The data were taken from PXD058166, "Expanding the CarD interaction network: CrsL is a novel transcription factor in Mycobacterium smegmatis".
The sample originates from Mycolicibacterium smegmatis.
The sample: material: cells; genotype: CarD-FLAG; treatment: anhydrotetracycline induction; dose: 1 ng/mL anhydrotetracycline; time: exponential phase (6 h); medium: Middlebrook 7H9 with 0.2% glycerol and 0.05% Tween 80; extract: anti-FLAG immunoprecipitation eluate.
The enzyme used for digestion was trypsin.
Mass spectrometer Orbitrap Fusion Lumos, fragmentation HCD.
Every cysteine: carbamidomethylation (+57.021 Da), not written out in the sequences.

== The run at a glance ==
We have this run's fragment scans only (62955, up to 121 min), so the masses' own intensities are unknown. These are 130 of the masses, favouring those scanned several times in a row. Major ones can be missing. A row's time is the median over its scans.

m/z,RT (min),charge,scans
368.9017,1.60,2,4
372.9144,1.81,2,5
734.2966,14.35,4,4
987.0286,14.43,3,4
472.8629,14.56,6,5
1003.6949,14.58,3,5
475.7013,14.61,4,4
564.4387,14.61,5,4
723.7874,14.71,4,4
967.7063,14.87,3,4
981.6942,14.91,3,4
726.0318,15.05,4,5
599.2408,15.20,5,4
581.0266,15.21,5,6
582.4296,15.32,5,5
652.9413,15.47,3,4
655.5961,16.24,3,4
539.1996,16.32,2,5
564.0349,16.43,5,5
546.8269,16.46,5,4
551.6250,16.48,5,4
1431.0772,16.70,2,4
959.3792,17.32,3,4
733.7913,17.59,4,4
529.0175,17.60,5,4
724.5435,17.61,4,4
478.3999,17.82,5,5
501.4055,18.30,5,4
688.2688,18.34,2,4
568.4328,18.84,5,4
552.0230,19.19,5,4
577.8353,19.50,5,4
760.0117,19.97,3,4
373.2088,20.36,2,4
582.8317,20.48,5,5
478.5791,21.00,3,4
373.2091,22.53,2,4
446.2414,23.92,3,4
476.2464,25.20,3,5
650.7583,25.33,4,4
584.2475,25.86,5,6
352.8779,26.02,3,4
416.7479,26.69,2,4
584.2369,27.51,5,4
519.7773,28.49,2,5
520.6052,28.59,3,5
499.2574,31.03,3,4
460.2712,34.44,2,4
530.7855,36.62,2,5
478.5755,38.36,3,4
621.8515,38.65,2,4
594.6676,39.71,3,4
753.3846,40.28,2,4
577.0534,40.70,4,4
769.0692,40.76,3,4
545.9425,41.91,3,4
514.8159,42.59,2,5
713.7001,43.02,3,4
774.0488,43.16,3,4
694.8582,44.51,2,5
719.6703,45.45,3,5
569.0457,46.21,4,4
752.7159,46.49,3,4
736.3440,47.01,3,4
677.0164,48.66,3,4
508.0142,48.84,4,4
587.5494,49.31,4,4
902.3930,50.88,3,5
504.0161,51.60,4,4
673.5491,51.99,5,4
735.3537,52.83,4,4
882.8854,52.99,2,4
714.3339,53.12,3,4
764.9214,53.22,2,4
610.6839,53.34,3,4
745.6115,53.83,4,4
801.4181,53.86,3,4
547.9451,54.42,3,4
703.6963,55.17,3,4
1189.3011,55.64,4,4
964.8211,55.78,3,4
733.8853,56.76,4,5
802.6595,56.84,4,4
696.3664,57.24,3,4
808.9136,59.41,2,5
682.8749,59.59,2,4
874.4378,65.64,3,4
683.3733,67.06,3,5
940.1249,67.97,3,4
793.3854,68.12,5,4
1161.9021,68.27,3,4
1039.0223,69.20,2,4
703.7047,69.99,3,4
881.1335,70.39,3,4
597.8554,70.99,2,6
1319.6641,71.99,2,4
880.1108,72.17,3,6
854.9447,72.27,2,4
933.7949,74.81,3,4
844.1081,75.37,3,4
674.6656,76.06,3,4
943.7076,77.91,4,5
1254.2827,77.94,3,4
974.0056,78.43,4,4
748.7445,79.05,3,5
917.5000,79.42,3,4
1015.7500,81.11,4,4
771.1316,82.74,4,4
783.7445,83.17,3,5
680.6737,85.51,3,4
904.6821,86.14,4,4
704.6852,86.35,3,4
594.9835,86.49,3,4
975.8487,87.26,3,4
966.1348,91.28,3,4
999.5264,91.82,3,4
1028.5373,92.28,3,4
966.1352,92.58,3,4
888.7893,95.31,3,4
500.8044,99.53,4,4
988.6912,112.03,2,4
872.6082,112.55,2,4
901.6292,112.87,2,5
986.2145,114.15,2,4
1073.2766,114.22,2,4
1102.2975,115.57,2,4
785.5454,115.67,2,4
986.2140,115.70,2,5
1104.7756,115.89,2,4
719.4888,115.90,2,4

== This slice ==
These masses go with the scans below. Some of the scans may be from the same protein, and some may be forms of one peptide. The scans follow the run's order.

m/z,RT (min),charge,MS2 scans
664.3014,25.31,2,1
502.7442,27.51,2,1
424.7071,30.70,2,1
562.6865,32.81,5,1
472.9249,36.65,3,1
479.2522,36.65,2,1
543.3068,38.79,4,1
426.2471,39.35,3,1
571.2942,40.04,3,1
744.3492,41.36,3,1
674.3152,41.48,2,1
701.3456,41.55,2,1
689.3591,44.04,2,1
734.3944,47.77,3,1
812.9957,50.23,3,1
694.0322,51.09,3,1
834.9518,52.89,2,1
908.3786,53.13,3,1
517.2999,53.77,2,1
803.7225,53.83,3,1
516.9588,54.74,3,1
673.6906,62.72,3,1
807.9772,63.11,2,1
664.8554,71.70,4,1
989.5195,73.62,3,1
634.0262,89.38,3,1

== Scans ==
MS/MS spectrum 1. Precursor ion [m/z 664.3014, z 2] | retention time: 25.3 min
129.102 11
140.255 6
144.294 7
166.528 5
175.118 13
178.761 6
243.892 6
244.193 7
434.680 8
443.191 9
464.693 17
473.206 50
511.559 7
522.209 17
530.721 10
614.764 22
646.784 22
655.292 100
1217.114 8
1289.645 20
Candidate peptides: no confident match

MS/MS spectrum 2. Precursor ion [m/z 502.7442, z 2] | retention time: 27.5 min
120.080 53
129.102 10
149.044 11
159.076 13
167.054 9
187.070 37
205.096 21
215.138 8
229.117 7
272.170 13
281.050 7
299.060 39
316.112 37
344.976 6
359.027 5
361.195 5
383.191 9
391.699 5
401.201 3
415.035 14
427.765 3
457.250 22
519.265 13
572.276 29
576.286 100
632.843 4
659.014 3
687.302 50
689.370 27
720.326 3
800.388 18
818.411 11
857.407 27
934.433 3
Candidate peptides:
- ADEIGGTWR, probability 99%
Labelled peaks:
y(5): 576.29
b(3): 316.11
b(2): 187.07
y(6): 689.37
y(4): 519.27
a(2): 159.08
y(7): 818.41
y(2): 361.20
y(7)-NH3++: 401.20

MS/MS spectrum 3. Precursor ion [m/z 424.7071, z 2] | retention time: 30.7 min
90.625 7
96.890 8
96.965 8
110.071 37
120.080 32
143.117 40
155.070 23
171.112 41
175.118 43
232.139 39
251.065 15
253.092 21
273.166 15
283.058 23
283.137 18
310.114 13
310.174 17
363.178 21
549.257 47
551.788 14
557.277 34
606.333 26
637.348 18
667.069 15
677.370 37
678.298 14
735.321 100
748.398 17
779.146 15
Candidate peptides:
- IGEWMGR, probability 99%
Labelled peaks:
y(6): 735.32
y(4): 549.26
y(1): 175.12
b(2): 171.11
a(2): 143.12
y(2): 232.14
y(3): 363.18
y(5): 678.30

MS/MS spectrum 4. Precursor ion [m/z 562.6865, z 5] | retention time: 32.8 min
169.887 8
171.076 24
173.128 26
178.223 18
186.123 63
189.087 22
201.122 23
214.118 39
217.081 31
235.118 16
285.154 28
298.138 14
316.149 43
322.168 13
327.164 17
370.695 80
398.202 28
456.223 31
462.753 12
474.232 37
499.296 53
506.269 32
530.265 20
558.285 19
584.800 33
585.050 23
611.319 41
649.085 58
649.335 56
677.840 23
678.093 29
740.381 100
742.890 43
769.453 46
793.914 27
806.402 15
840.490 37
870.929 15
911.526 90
Candidate peptides:
- TDTGVHATGQVAHVDVPAEALPHAYPR, probability 60%
Labelled peaks:
y(6): 740.38
y(6)++: 370.70
y(11)++: 611.32
y(4): 506.27
b(2): 217.08
int GQV: 285.15
a(2): 189.09
b(16)+++: 530.27
int PAE: 298.14
y(5)++: 322.17
y(8)++: 462.75

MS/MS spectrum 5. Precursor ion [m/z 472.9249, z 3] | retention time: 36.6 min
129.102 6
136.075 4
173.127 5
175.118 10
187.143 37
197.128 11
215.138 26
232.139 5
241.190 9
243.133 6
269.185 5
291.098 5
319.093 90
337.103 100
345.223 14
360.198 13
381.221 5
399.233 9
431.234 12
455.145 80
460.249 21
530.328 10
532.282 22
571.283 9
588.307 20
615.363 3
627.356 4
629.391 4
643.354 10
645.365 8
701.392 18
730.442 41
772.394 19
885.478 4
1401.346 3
Candidate peptides:
- ERLPFELTAGQR, probability 99%
Labelled peaks:
y(5): 532.28
b(6): 772.39
y(3): 360.20
y(4): 431.23
b(5): 643.35
y(1): 175.12
b(3): 399.23
y(6): 645.37
b(3)-H2O: 381.22
b(7): 885.48
y(6)-H2O: 627.36
a(5): 615.36

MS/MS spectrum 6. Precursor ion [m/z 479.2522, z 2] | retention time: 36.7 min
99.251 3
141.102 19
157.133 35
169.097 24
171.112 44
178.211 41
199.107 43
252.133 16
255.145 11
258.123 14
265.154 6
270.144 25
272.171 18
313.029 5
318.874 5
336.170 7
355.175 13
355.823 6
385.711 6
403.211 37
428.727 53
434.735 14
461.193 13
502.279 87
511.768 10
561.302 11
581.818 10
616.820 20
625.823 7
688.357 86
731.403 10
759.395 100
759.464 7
Candidate peptides:
- TPAWVMPR, probability 99%
Labelled peaks:
y(6): 759.40
y(4): 502.28
y(5): 688.36
y(7)++: 428.73
a(2): 171.11
b(2): 199.11
y(3): 403.21
b(3): 270.14
int PA: 169.10
int PA-CO: 141.10
y(2): 272.17
b(3)-H2O: 252.13
int AW: 258.12
int PAW: 355.18
y(2)-NH3: 255.15
y(5)-NH3++: 336.17

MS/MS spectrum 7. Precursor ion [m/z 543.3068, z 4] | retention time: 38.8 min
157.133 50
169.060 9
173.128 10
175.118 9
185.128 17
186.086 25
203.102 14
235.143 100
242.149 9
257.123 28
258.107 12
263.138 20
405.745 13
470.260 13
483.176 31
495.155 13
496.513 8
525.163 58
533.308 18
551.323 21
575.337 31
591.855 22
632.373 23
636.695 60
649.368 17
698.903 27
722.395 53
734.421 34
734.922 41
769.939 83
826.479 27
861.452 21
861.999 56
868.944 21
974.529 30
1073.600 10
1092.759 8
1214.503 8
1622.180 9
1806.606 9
Candidate peptides:
- YVGQAIAAVDKAGAAALAPTRR, probability 90%
Labelled peaks:
a(2): 235.14
y(16)++: 769.94
y(20)+++: 636.70
y(18)++: 862.00
int AI-CO: 157.13
y(15)++ isotope: 734.92
y(15)++: 734.42
int GQA: 257.12
y(17)++: 826.48
y(14)++: 698.90
int GQ: 186.09
y(12)++: 591.86
y(17)+++: 551.32
b(2): 263.14
y(13)++: 649.37
int AI: 185.13
int AAV: 242.15
y(1): 175.12

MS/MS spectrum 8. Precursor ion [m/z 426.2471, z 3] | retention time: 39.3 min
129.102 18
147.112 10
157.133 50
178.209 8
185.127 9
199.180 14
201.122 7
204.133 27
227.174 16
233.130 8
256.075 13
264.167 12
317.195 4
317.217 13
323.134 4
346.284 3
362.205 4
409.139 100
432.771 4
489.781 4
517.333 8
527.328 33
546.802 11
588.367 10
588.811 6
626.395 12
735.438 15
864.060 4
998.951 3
Candidate peptides:
- ALNDKFASLIGK, probability 99%
Labelled peaks:
a(2): 157.13
y(2): 204.13
y(1)-H2O: 129.10
y(7): 735.44
y(3): 317.22
y(10)++: 546.80
y(1): 147.11
y(6): 588.37
b(2): 185.13
y(5): 517.33
y(9)++: 489.78

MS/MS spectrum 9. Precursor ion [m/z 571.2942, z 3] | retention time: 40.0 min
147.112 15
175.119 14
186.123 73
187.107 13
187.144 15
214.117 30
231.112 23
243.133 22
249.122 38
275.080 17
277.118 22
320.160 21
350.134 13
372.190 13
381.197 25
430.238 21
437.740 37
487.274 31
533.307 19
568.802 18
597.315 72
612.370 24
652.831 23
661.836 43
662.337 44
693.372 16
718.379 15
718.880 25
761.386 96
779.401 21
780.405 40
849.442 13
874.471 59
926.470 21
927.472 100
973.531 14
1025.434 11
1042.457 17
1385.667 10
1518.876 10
Candidate peptides:
- EFLEGYVIGQDSAKR, probability 99%
Labelled peaks:
y(7): 761.39
y(11)++: 597.32
y(8): 874.47
y(12)++ isotope: 662.34
y(12)++: 661.84
a(2): 249.12
y(8)++: 437.74
y(9)++: 487.27
y(7)++: 381.20
y(13)++ isotope: 718.88
y(12)-H2O++: 652.83
b(2): 277.12
int LE: 243.13
int GYV: 320.16
y(10)++: 568.80
y(13)++: 718.38
y(9): 973.53
y(1): 175.12
b(3)-H2O: 372.19
int EGY: 350.13

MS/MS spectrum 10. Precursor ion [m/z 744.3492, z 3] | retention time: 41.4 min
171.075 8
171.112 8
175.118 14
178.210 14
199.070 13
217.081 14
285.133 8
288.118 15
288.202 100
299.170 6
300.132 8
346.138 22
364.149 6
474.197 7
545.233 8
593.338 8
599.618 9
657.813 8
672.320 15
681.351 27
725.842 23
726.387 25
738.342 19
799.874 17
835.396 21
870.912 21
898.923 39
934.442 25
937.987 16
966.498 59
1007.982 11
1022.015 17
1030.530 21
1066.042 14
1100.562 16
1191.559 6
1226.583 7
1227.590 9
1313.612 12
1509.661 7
Candidate peptides:
- ESFAGAAFHSAQWDHSVDLR, probability 90%
Labelled peaks:
y(2): 288.20
y(16)++: 898.92
y(6): 726.39
y(17)++: 934.44
y(12)++: 725.84
b(3)-H2O: 346.14
precursor-H2O+++: 738.34
y(18)+++: 672.32
b(2): 217.08
y(1): 175.12
b(2)-H2O: 199.07
y(11): 1313.61
y(18)++: 1007.98
y(10) isotope: 1227.59
int FH: 285.13
b(6)-H2O: 545.23
b(5)-H2O: 474.20
y(10): 1226.58
b(3): 364.15

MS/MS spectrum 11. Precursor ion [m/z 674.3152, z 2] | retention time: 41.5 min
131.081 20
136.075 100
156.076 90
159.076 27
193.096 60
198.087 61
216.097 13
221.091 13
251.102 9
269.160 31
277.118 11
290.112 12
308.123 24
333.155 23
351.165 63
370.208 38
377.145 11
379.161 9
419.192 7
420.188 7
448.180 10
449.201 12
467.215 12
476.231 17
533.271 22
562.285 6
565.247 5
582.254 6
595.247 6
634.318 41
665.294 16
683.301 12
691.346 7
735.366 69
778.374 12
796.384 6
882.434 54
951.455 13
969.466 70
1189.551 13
Candidate peptides: unassigned

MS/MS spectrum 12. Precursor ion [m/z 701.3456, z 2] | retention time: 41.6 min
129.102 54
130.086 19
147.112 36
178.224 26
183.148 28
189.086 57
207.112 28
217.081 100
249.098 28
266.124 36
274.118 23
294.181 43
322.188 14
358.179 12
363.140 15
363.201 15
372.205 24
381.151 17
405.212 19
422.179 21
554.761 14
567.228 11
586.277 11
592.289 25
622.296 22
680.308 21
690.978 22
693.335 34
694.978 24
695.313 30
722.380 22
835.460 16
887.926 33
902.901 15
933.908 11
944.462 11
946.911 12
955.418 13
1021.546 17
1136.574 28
Candidate peptides:
- HQDWLNGKEFK, probability 99%
Labelled peaks:
y(1)-H2O: 129.10
y(2): 294.18
b(2): 266.12
y(1): 147.11
y(9): 1136.57
b(2)-NH3: 249.10
y(6): 722.38
b(5): 680.31
y(1)-NH3: 130.09
y(3)-H2O: 405.21
b(3): 381.15
y(8): 1021.55
y(7): 835.46
b(3)-H2O: 363.14
b(9)++: 554.76
b(4): 567.23

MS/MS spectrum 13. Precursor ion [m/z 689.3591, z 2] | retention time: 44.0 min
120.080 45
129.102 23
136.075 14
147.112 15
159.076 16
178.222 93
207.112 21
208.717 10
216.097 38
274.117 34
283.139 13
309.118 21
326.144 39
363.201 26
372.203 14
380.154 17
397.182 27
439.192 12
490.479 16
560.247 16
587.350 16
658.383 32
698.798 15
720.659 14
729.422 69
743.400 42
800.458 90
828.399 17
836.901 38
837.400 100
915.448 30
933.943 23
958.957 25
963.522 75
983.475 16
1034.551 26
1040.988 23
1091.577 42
Candidate peptides:
- SAGAGAYAAAVEALR, probability 99%
Labelled peaks:
y(8): 800.46
y(9): 963.52
y(7): 729.42
y(11): 1091.58
b(5)-H2O: 326.14
b(3): 216.10
y(6): 658.38
b(6)-H2O: 397.18
y(10): 1034.55
b(2): 159.08
b(7)-H2O: 560.25
y(5): 587.35
immonium Y: 136.08

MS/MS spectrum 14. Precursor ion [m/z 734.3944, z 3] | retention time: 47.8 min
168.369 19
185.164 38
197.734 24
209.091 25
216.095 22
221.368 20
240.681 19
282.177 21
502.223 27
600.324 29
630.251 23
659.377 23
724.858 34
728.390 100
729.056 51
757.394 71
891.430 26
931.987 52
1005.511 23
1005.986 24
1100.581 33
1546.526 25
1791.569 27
Candidate peptides:
- QPITSNTIFVSQKPAWLDR, probability 60%
Labelled peaks:
precursor-H2O+++: 728.39
y(6): 757.39
y(16)++: 931.99
y(9): 1100.58
y(10)++: 600.32
b(2)-NH3: 209.09
b(18)-NH3++: 1005.51

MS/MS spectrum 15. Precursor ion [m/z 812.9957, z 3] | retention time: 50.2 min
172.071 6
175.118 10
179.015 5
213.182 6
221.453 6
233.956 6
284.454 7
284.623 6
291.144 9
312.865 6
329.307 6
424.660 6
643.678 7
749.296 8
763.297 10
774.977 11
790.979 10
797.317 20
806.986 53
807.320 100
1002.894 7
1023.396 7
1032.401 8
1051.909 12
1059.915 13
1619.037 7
Candidate peptides: none found

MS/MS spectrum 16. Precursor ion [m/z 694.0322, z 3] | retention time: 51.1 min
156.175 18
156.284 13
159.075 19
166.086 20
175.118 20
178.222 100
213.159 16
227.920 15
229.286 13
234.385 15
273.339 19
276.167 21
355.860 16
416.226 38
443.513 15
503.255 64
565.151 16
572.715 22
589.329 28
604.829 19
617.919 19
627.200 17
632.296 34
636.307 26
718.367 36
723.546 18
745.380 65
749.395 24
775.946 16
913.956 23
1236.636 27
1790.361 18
Candidate peptides:
- DTVQLNHPAFLVLESPSGR, probability 90%
Labelled peaks:
y(7): 745.38
y(5): 503.26
y(4): 416.23
y(6): 632.30
b(11): 1236.64
y(1): 175.12

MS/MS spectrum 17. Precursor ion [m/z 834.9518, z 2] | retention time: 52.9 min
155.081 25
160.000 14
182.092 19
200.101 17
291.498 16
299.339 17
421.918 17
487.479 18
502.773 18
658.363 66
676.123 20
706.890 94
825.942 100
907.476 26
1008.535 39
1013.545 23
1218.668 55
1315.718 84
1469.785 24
Candidate peptides:
- QAGPPPITVVELYER, probability 90%
Labelled peaks:
precursor-H2O++: 825.94
y(12)++: 706.89
y(11): 1315.72
y(11)++: 658.36
y(10): 1218.67
y(8): 1008.54
y(7): 907.48
int GP: 155.08
y(13): 1469.79
b(2)-H2O: 182.09
b(2): 200.10

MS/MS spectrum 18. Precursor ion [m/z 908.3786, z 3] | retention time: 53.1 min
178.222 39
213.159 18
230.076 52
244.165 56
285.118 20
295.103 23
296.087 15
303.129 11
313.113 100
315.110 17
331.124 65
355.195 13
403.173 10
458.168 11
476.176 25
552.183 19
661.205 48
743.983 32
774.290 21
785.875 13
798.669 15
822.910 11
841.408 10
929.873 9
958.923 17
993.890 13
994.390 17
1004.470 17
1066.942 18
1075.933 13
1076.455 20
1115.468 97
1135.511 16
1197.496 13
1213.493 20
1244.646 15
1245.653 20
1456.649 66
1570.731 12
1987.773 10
Candidate peptides:
- DNTYPGCACDIPSHMYSFSFEPK, probability 90%
Labelled peaks:
b(3)-H2O: 313.11
y(19)++: 1115.47
y(12): 1456.65
b(3): 331.12
y(2): 244.17
b(2): 230.08
int PGCACD: 661.21
b(4)-H2O: 476.18
y(18)++: 1066.94
int PGC: 315.11
y(8): 1004.47
y(9): 1135.51
y(3)-H2O: 355.20
a(3): 303.13
y(7): 841.41

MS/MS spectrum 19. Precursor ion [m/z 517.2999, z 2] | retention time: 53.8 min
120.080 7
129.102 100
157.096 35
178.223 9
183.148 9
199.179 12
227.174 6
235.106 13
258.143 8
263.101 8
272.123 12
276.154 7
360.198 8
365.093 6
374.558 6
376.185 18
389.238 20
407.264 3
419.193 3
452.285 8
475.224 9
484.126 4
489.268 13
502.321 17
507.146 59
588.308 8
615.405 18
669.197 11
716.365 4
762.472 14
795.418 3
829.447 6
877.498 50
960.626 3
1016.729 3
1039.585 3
Candidate peptides:
- GVDFLILEK, probability 99%
Labelled peaks:
a(2): 129.10
y(7): 877.50
b(2): 157.10
y(3): 389.24
y(5): 615.41
int DFL: 376.19
y(4): 502.32
y(6): 762.47
int DF-CO: 235.11
int DFLI: 489.27
b(3): 272.12
int LI-CO: 199.18
y(2)-H2O: 258.14
int DF: 263.10
y(2): 276.15
immonium F: 120.08
int LI: 227.17
b(4): 419.19

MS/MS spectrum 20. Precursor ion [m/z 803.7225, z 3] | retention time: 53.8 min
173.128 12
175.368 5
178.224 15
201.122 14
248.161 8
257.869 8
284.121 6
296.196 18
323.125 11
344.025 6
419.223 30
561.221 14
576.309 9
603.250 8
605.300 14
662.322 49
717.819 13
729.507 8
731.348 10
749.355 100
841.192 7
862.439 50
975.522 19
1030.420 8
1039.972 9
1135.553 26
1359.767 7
Candidate peptides: not identified

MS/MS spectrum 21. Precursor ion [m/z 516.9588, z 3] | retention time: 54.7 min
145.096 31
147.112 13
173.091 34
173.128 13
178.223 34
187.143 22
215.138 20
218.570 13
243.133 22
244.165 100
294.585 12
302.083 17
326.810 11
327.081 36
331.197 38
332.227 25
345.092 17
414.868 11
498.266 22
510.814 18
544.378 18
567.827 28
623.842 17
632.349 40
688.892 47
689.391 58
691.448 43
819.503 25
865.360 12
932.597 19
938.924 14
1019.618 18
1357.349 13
Candidate peptides:
- ATLEDSLQFVLGKK, probability 99%
Labelled peaks:
y(12)++ isotope: 689.39
y(12)++: 688.89
y(6): 691.45
y(11)++: 632.35
b(2): 173.09
a(2): 145.10
y(10)++: 567.83
y(3): 332.23
y(7): 819.50
int LE: 243.13
int TL-CO: 187.14
int TL: 215.14
y(8): 932.60
y(5): 544.38
y(9): 1019.62
y(11)-NH3++: 623.84
y(1): 147.11

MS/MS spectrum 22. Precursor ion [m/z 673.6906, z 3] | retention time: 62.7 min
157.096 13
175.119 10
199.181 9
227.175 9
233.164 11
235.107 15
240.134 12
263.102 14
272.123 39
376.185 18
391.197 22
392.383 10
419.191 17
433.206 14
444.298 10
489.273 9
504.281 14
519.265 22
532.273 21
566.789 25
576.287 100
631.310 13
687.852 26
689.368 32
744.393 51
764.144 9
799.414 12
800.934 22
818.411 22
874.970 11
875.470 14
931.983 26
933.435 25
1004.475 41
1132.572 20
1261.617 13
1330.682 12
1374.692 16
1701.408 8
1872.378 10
Relative to scan 19, the neutral mass is about 985.46 Da heavier. Shared peaks include scan 19's b(2), b(3) and b(4). Moved by the same mass: that scan's y(2) to 1261.62 (y(11) here), y(3) to 1374.69 (y(12) here).
Candidate peptides:
- GVDFLILEKADEIGGTWR, probability 99%
Labelled peaks:
y(5): 576.29
y(13)++: 744.39
y(9): 1004.48
b(3): 272.12
y(6): 689.37
y(16)++: 931.98
y(12)++: 687.85
y(10)++: 566.79
y(8): 933.44
y(4): 519.27
a(4): 391.20
y(7): 818.41
y(14)++: 800.93
b(5): 532.27
y(10): 1132.57
int DFL: 376.19
b(4): 419.19
y(12): 1374.69
int DF-CO: 235.11
int DF: 263.10
a(5): 504.28
y(11): 1261.62
y(11)++: 631.31
b(2): 157.10
b(12): 1330.68
y(1): 175.12
int LI: 227.18
int LI-CO: 199.18

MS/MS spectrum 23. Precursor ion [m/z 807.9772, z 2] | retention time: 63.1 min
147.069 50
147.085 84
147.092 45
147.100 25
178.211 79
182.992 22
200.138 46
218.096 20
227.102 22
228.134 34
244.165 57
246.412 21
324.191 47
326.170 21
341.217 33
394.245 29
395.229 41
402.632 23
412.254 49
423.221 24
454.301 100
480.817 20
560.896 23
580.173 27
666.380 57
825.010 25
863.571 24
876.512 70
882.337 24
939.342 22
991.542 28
Candidate peptides:
- QVLAVLDPIPDPLPK, probability 99%
Labelled peaks:
y(4): 454.30
y(8): 876.51
y(6): 666.38
y(2): 244.17
b(4): 412.25
b(3)-NH3: 324.19
a(2): 200.14
b(4)-NH3: 395.23
b(2): 228.13
b(3): 341.22
b(4)-H2O: 394.25
y(9): 991.54
int DPIP: 423.22
int LDP: 326.17

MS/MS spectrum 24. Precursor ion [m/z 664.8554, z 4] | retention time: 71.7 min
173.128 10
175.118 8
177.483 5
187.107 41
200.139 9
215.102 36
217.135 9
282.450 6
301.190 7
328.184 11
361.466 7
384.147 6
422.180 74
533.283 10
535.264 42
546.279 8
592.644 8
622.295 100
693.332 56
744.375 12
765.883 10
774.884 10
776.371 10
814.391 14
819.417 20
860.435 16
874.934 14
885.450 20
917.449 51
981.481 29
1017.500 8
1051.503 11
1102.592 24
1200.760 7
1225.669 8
Candidate peptides: unidentified

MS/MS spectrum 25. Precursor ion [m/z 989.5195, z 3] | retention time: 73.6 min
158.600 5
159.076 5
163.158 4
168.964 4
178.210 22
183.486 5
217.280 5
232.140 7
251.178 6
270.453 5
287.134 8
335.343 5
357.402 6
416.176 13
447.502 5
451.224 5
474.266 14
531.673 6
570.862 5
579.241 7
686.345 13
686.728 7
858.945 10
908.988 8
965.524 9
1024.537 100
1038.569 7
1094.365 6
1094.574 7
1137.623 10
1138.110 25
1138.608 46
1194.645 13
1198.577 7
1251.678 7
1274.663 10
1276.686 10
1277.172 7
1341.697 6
Candidate peptides:
- TGQEYIAQFLVSGAGGLHIPQIPDIEGR, probability 90%
Labelled peaks:
y(9): 1024.54
y(22)++ isotope: 1138.61
y(22)++: 1138.11
y(4): 474.27
y(23)++: 1194.65
b(4): 416.18
y(6): 686.35
y(10): 1137.62
y(17)++: 858.95
b(3): 287.13
y(20)++: 1038.57
b(5): 579.24
y(2): 232.14
b(2): 159.08

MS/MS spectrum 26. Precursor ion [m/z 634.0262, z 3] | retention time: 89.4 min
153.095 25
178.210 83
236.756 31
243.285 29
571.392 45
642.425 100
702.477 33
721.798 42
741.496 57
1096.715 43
Candidate peptides:
- GVNAADAFTIAQVAIGLLR, probability 60%
Labelled peaks:
y(6): 642.43
y(7): 741.50
y(5): 571.39

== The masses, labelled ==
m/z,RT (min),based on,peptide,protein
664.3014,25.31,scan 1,unknown,-
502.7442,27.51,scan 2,ADEIGGTWR,Monooxygenase (A0QR91)
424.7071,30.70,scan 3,IGEWMGR,Monooxygenase (A0QR91)
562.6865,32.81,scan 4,TDTGVHATGQVAHVDVPAEALPHAYPR (uncertain),"truA, if the peptide is right"
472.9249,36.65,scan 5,ERLPFELTAGQR,recG
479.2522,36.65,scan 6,TPAWVMPR,Monooxygenase (A0QR91)
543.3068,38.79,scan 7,YVGQAIAAVDKAGAAALAPTRR,Monooxygenase (A0QR91)
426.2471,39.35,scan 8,ALNDKFASLIGK,-
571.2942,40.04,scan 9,EFLEGYVIGQDSAKR,clpX
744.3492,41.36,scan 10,ESFAGAAFHSAQWDHSVDLR,Monooxygenase (A0QR91)
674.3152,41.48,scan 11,unknown,-
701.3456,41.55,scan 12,HQDWLNGKEFK,-
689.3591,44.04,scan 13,SAGAGAYAAAVEALR,Phospholipid/glycerol acyltransferase (I7GFR2)
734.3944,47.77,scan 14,QPITSNTIFVSQKPAWLDR (uncertain),"recG, if the peptide is right"
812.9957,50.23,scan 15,unknown,-
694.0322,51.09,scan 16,DTVQLNHPAFLVLESPSGR,recG
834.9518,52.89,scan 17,QAGPPPITVVELYER,recG
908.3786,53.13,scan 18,DNTYPGCACDIPSHMYSFSFEPK,Monooxygenase (A0QR91)
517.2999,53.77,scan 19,GVDFLILEK,Monooxygenase (A0QR91)
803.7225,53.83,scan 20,unknown,-
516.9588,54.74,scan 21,ATLEDSLQFVLGKK,recG
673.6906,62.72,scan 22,GVDFLILEKADEIGGTWR,Monooxygenase (A0QR91)
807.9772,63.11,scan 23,QVLAVLDPIPDPLPK,recG
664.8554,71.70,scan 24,unknown,-
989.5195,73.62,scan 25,TGQEYIAQFLVSGAGGLHIPQIPDIEGR,Monooxygenase (A0QR91)
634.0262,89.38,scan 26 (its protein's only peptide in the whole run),GVNAADAFTIAQVAIGLLR (uncertain),"Peptidase M20 domain-containing protein 2 (A0QT17), if the peptide is right (rests on one peptide)"

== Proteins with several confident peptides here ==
- Scans 2, 3, 6, 7, 10, 18, 19, 22 and 25: 9 peptides of Monooxygenase (MSMEG_1030, A0QR91). These scans cover residues 33-73, 127-174, 207-214, 261-267 and 410-431 of its 499 residues.
- Scans 5, 16, 17, 21 and 23: 5 peptides of ATP-dependent DNA helicase RecG (recG, A0QV05). These scans cover residues 3-16, 135-153, 203-217, 291-302 and 550-564 of its 753 residues. Scan 14 may belong here too.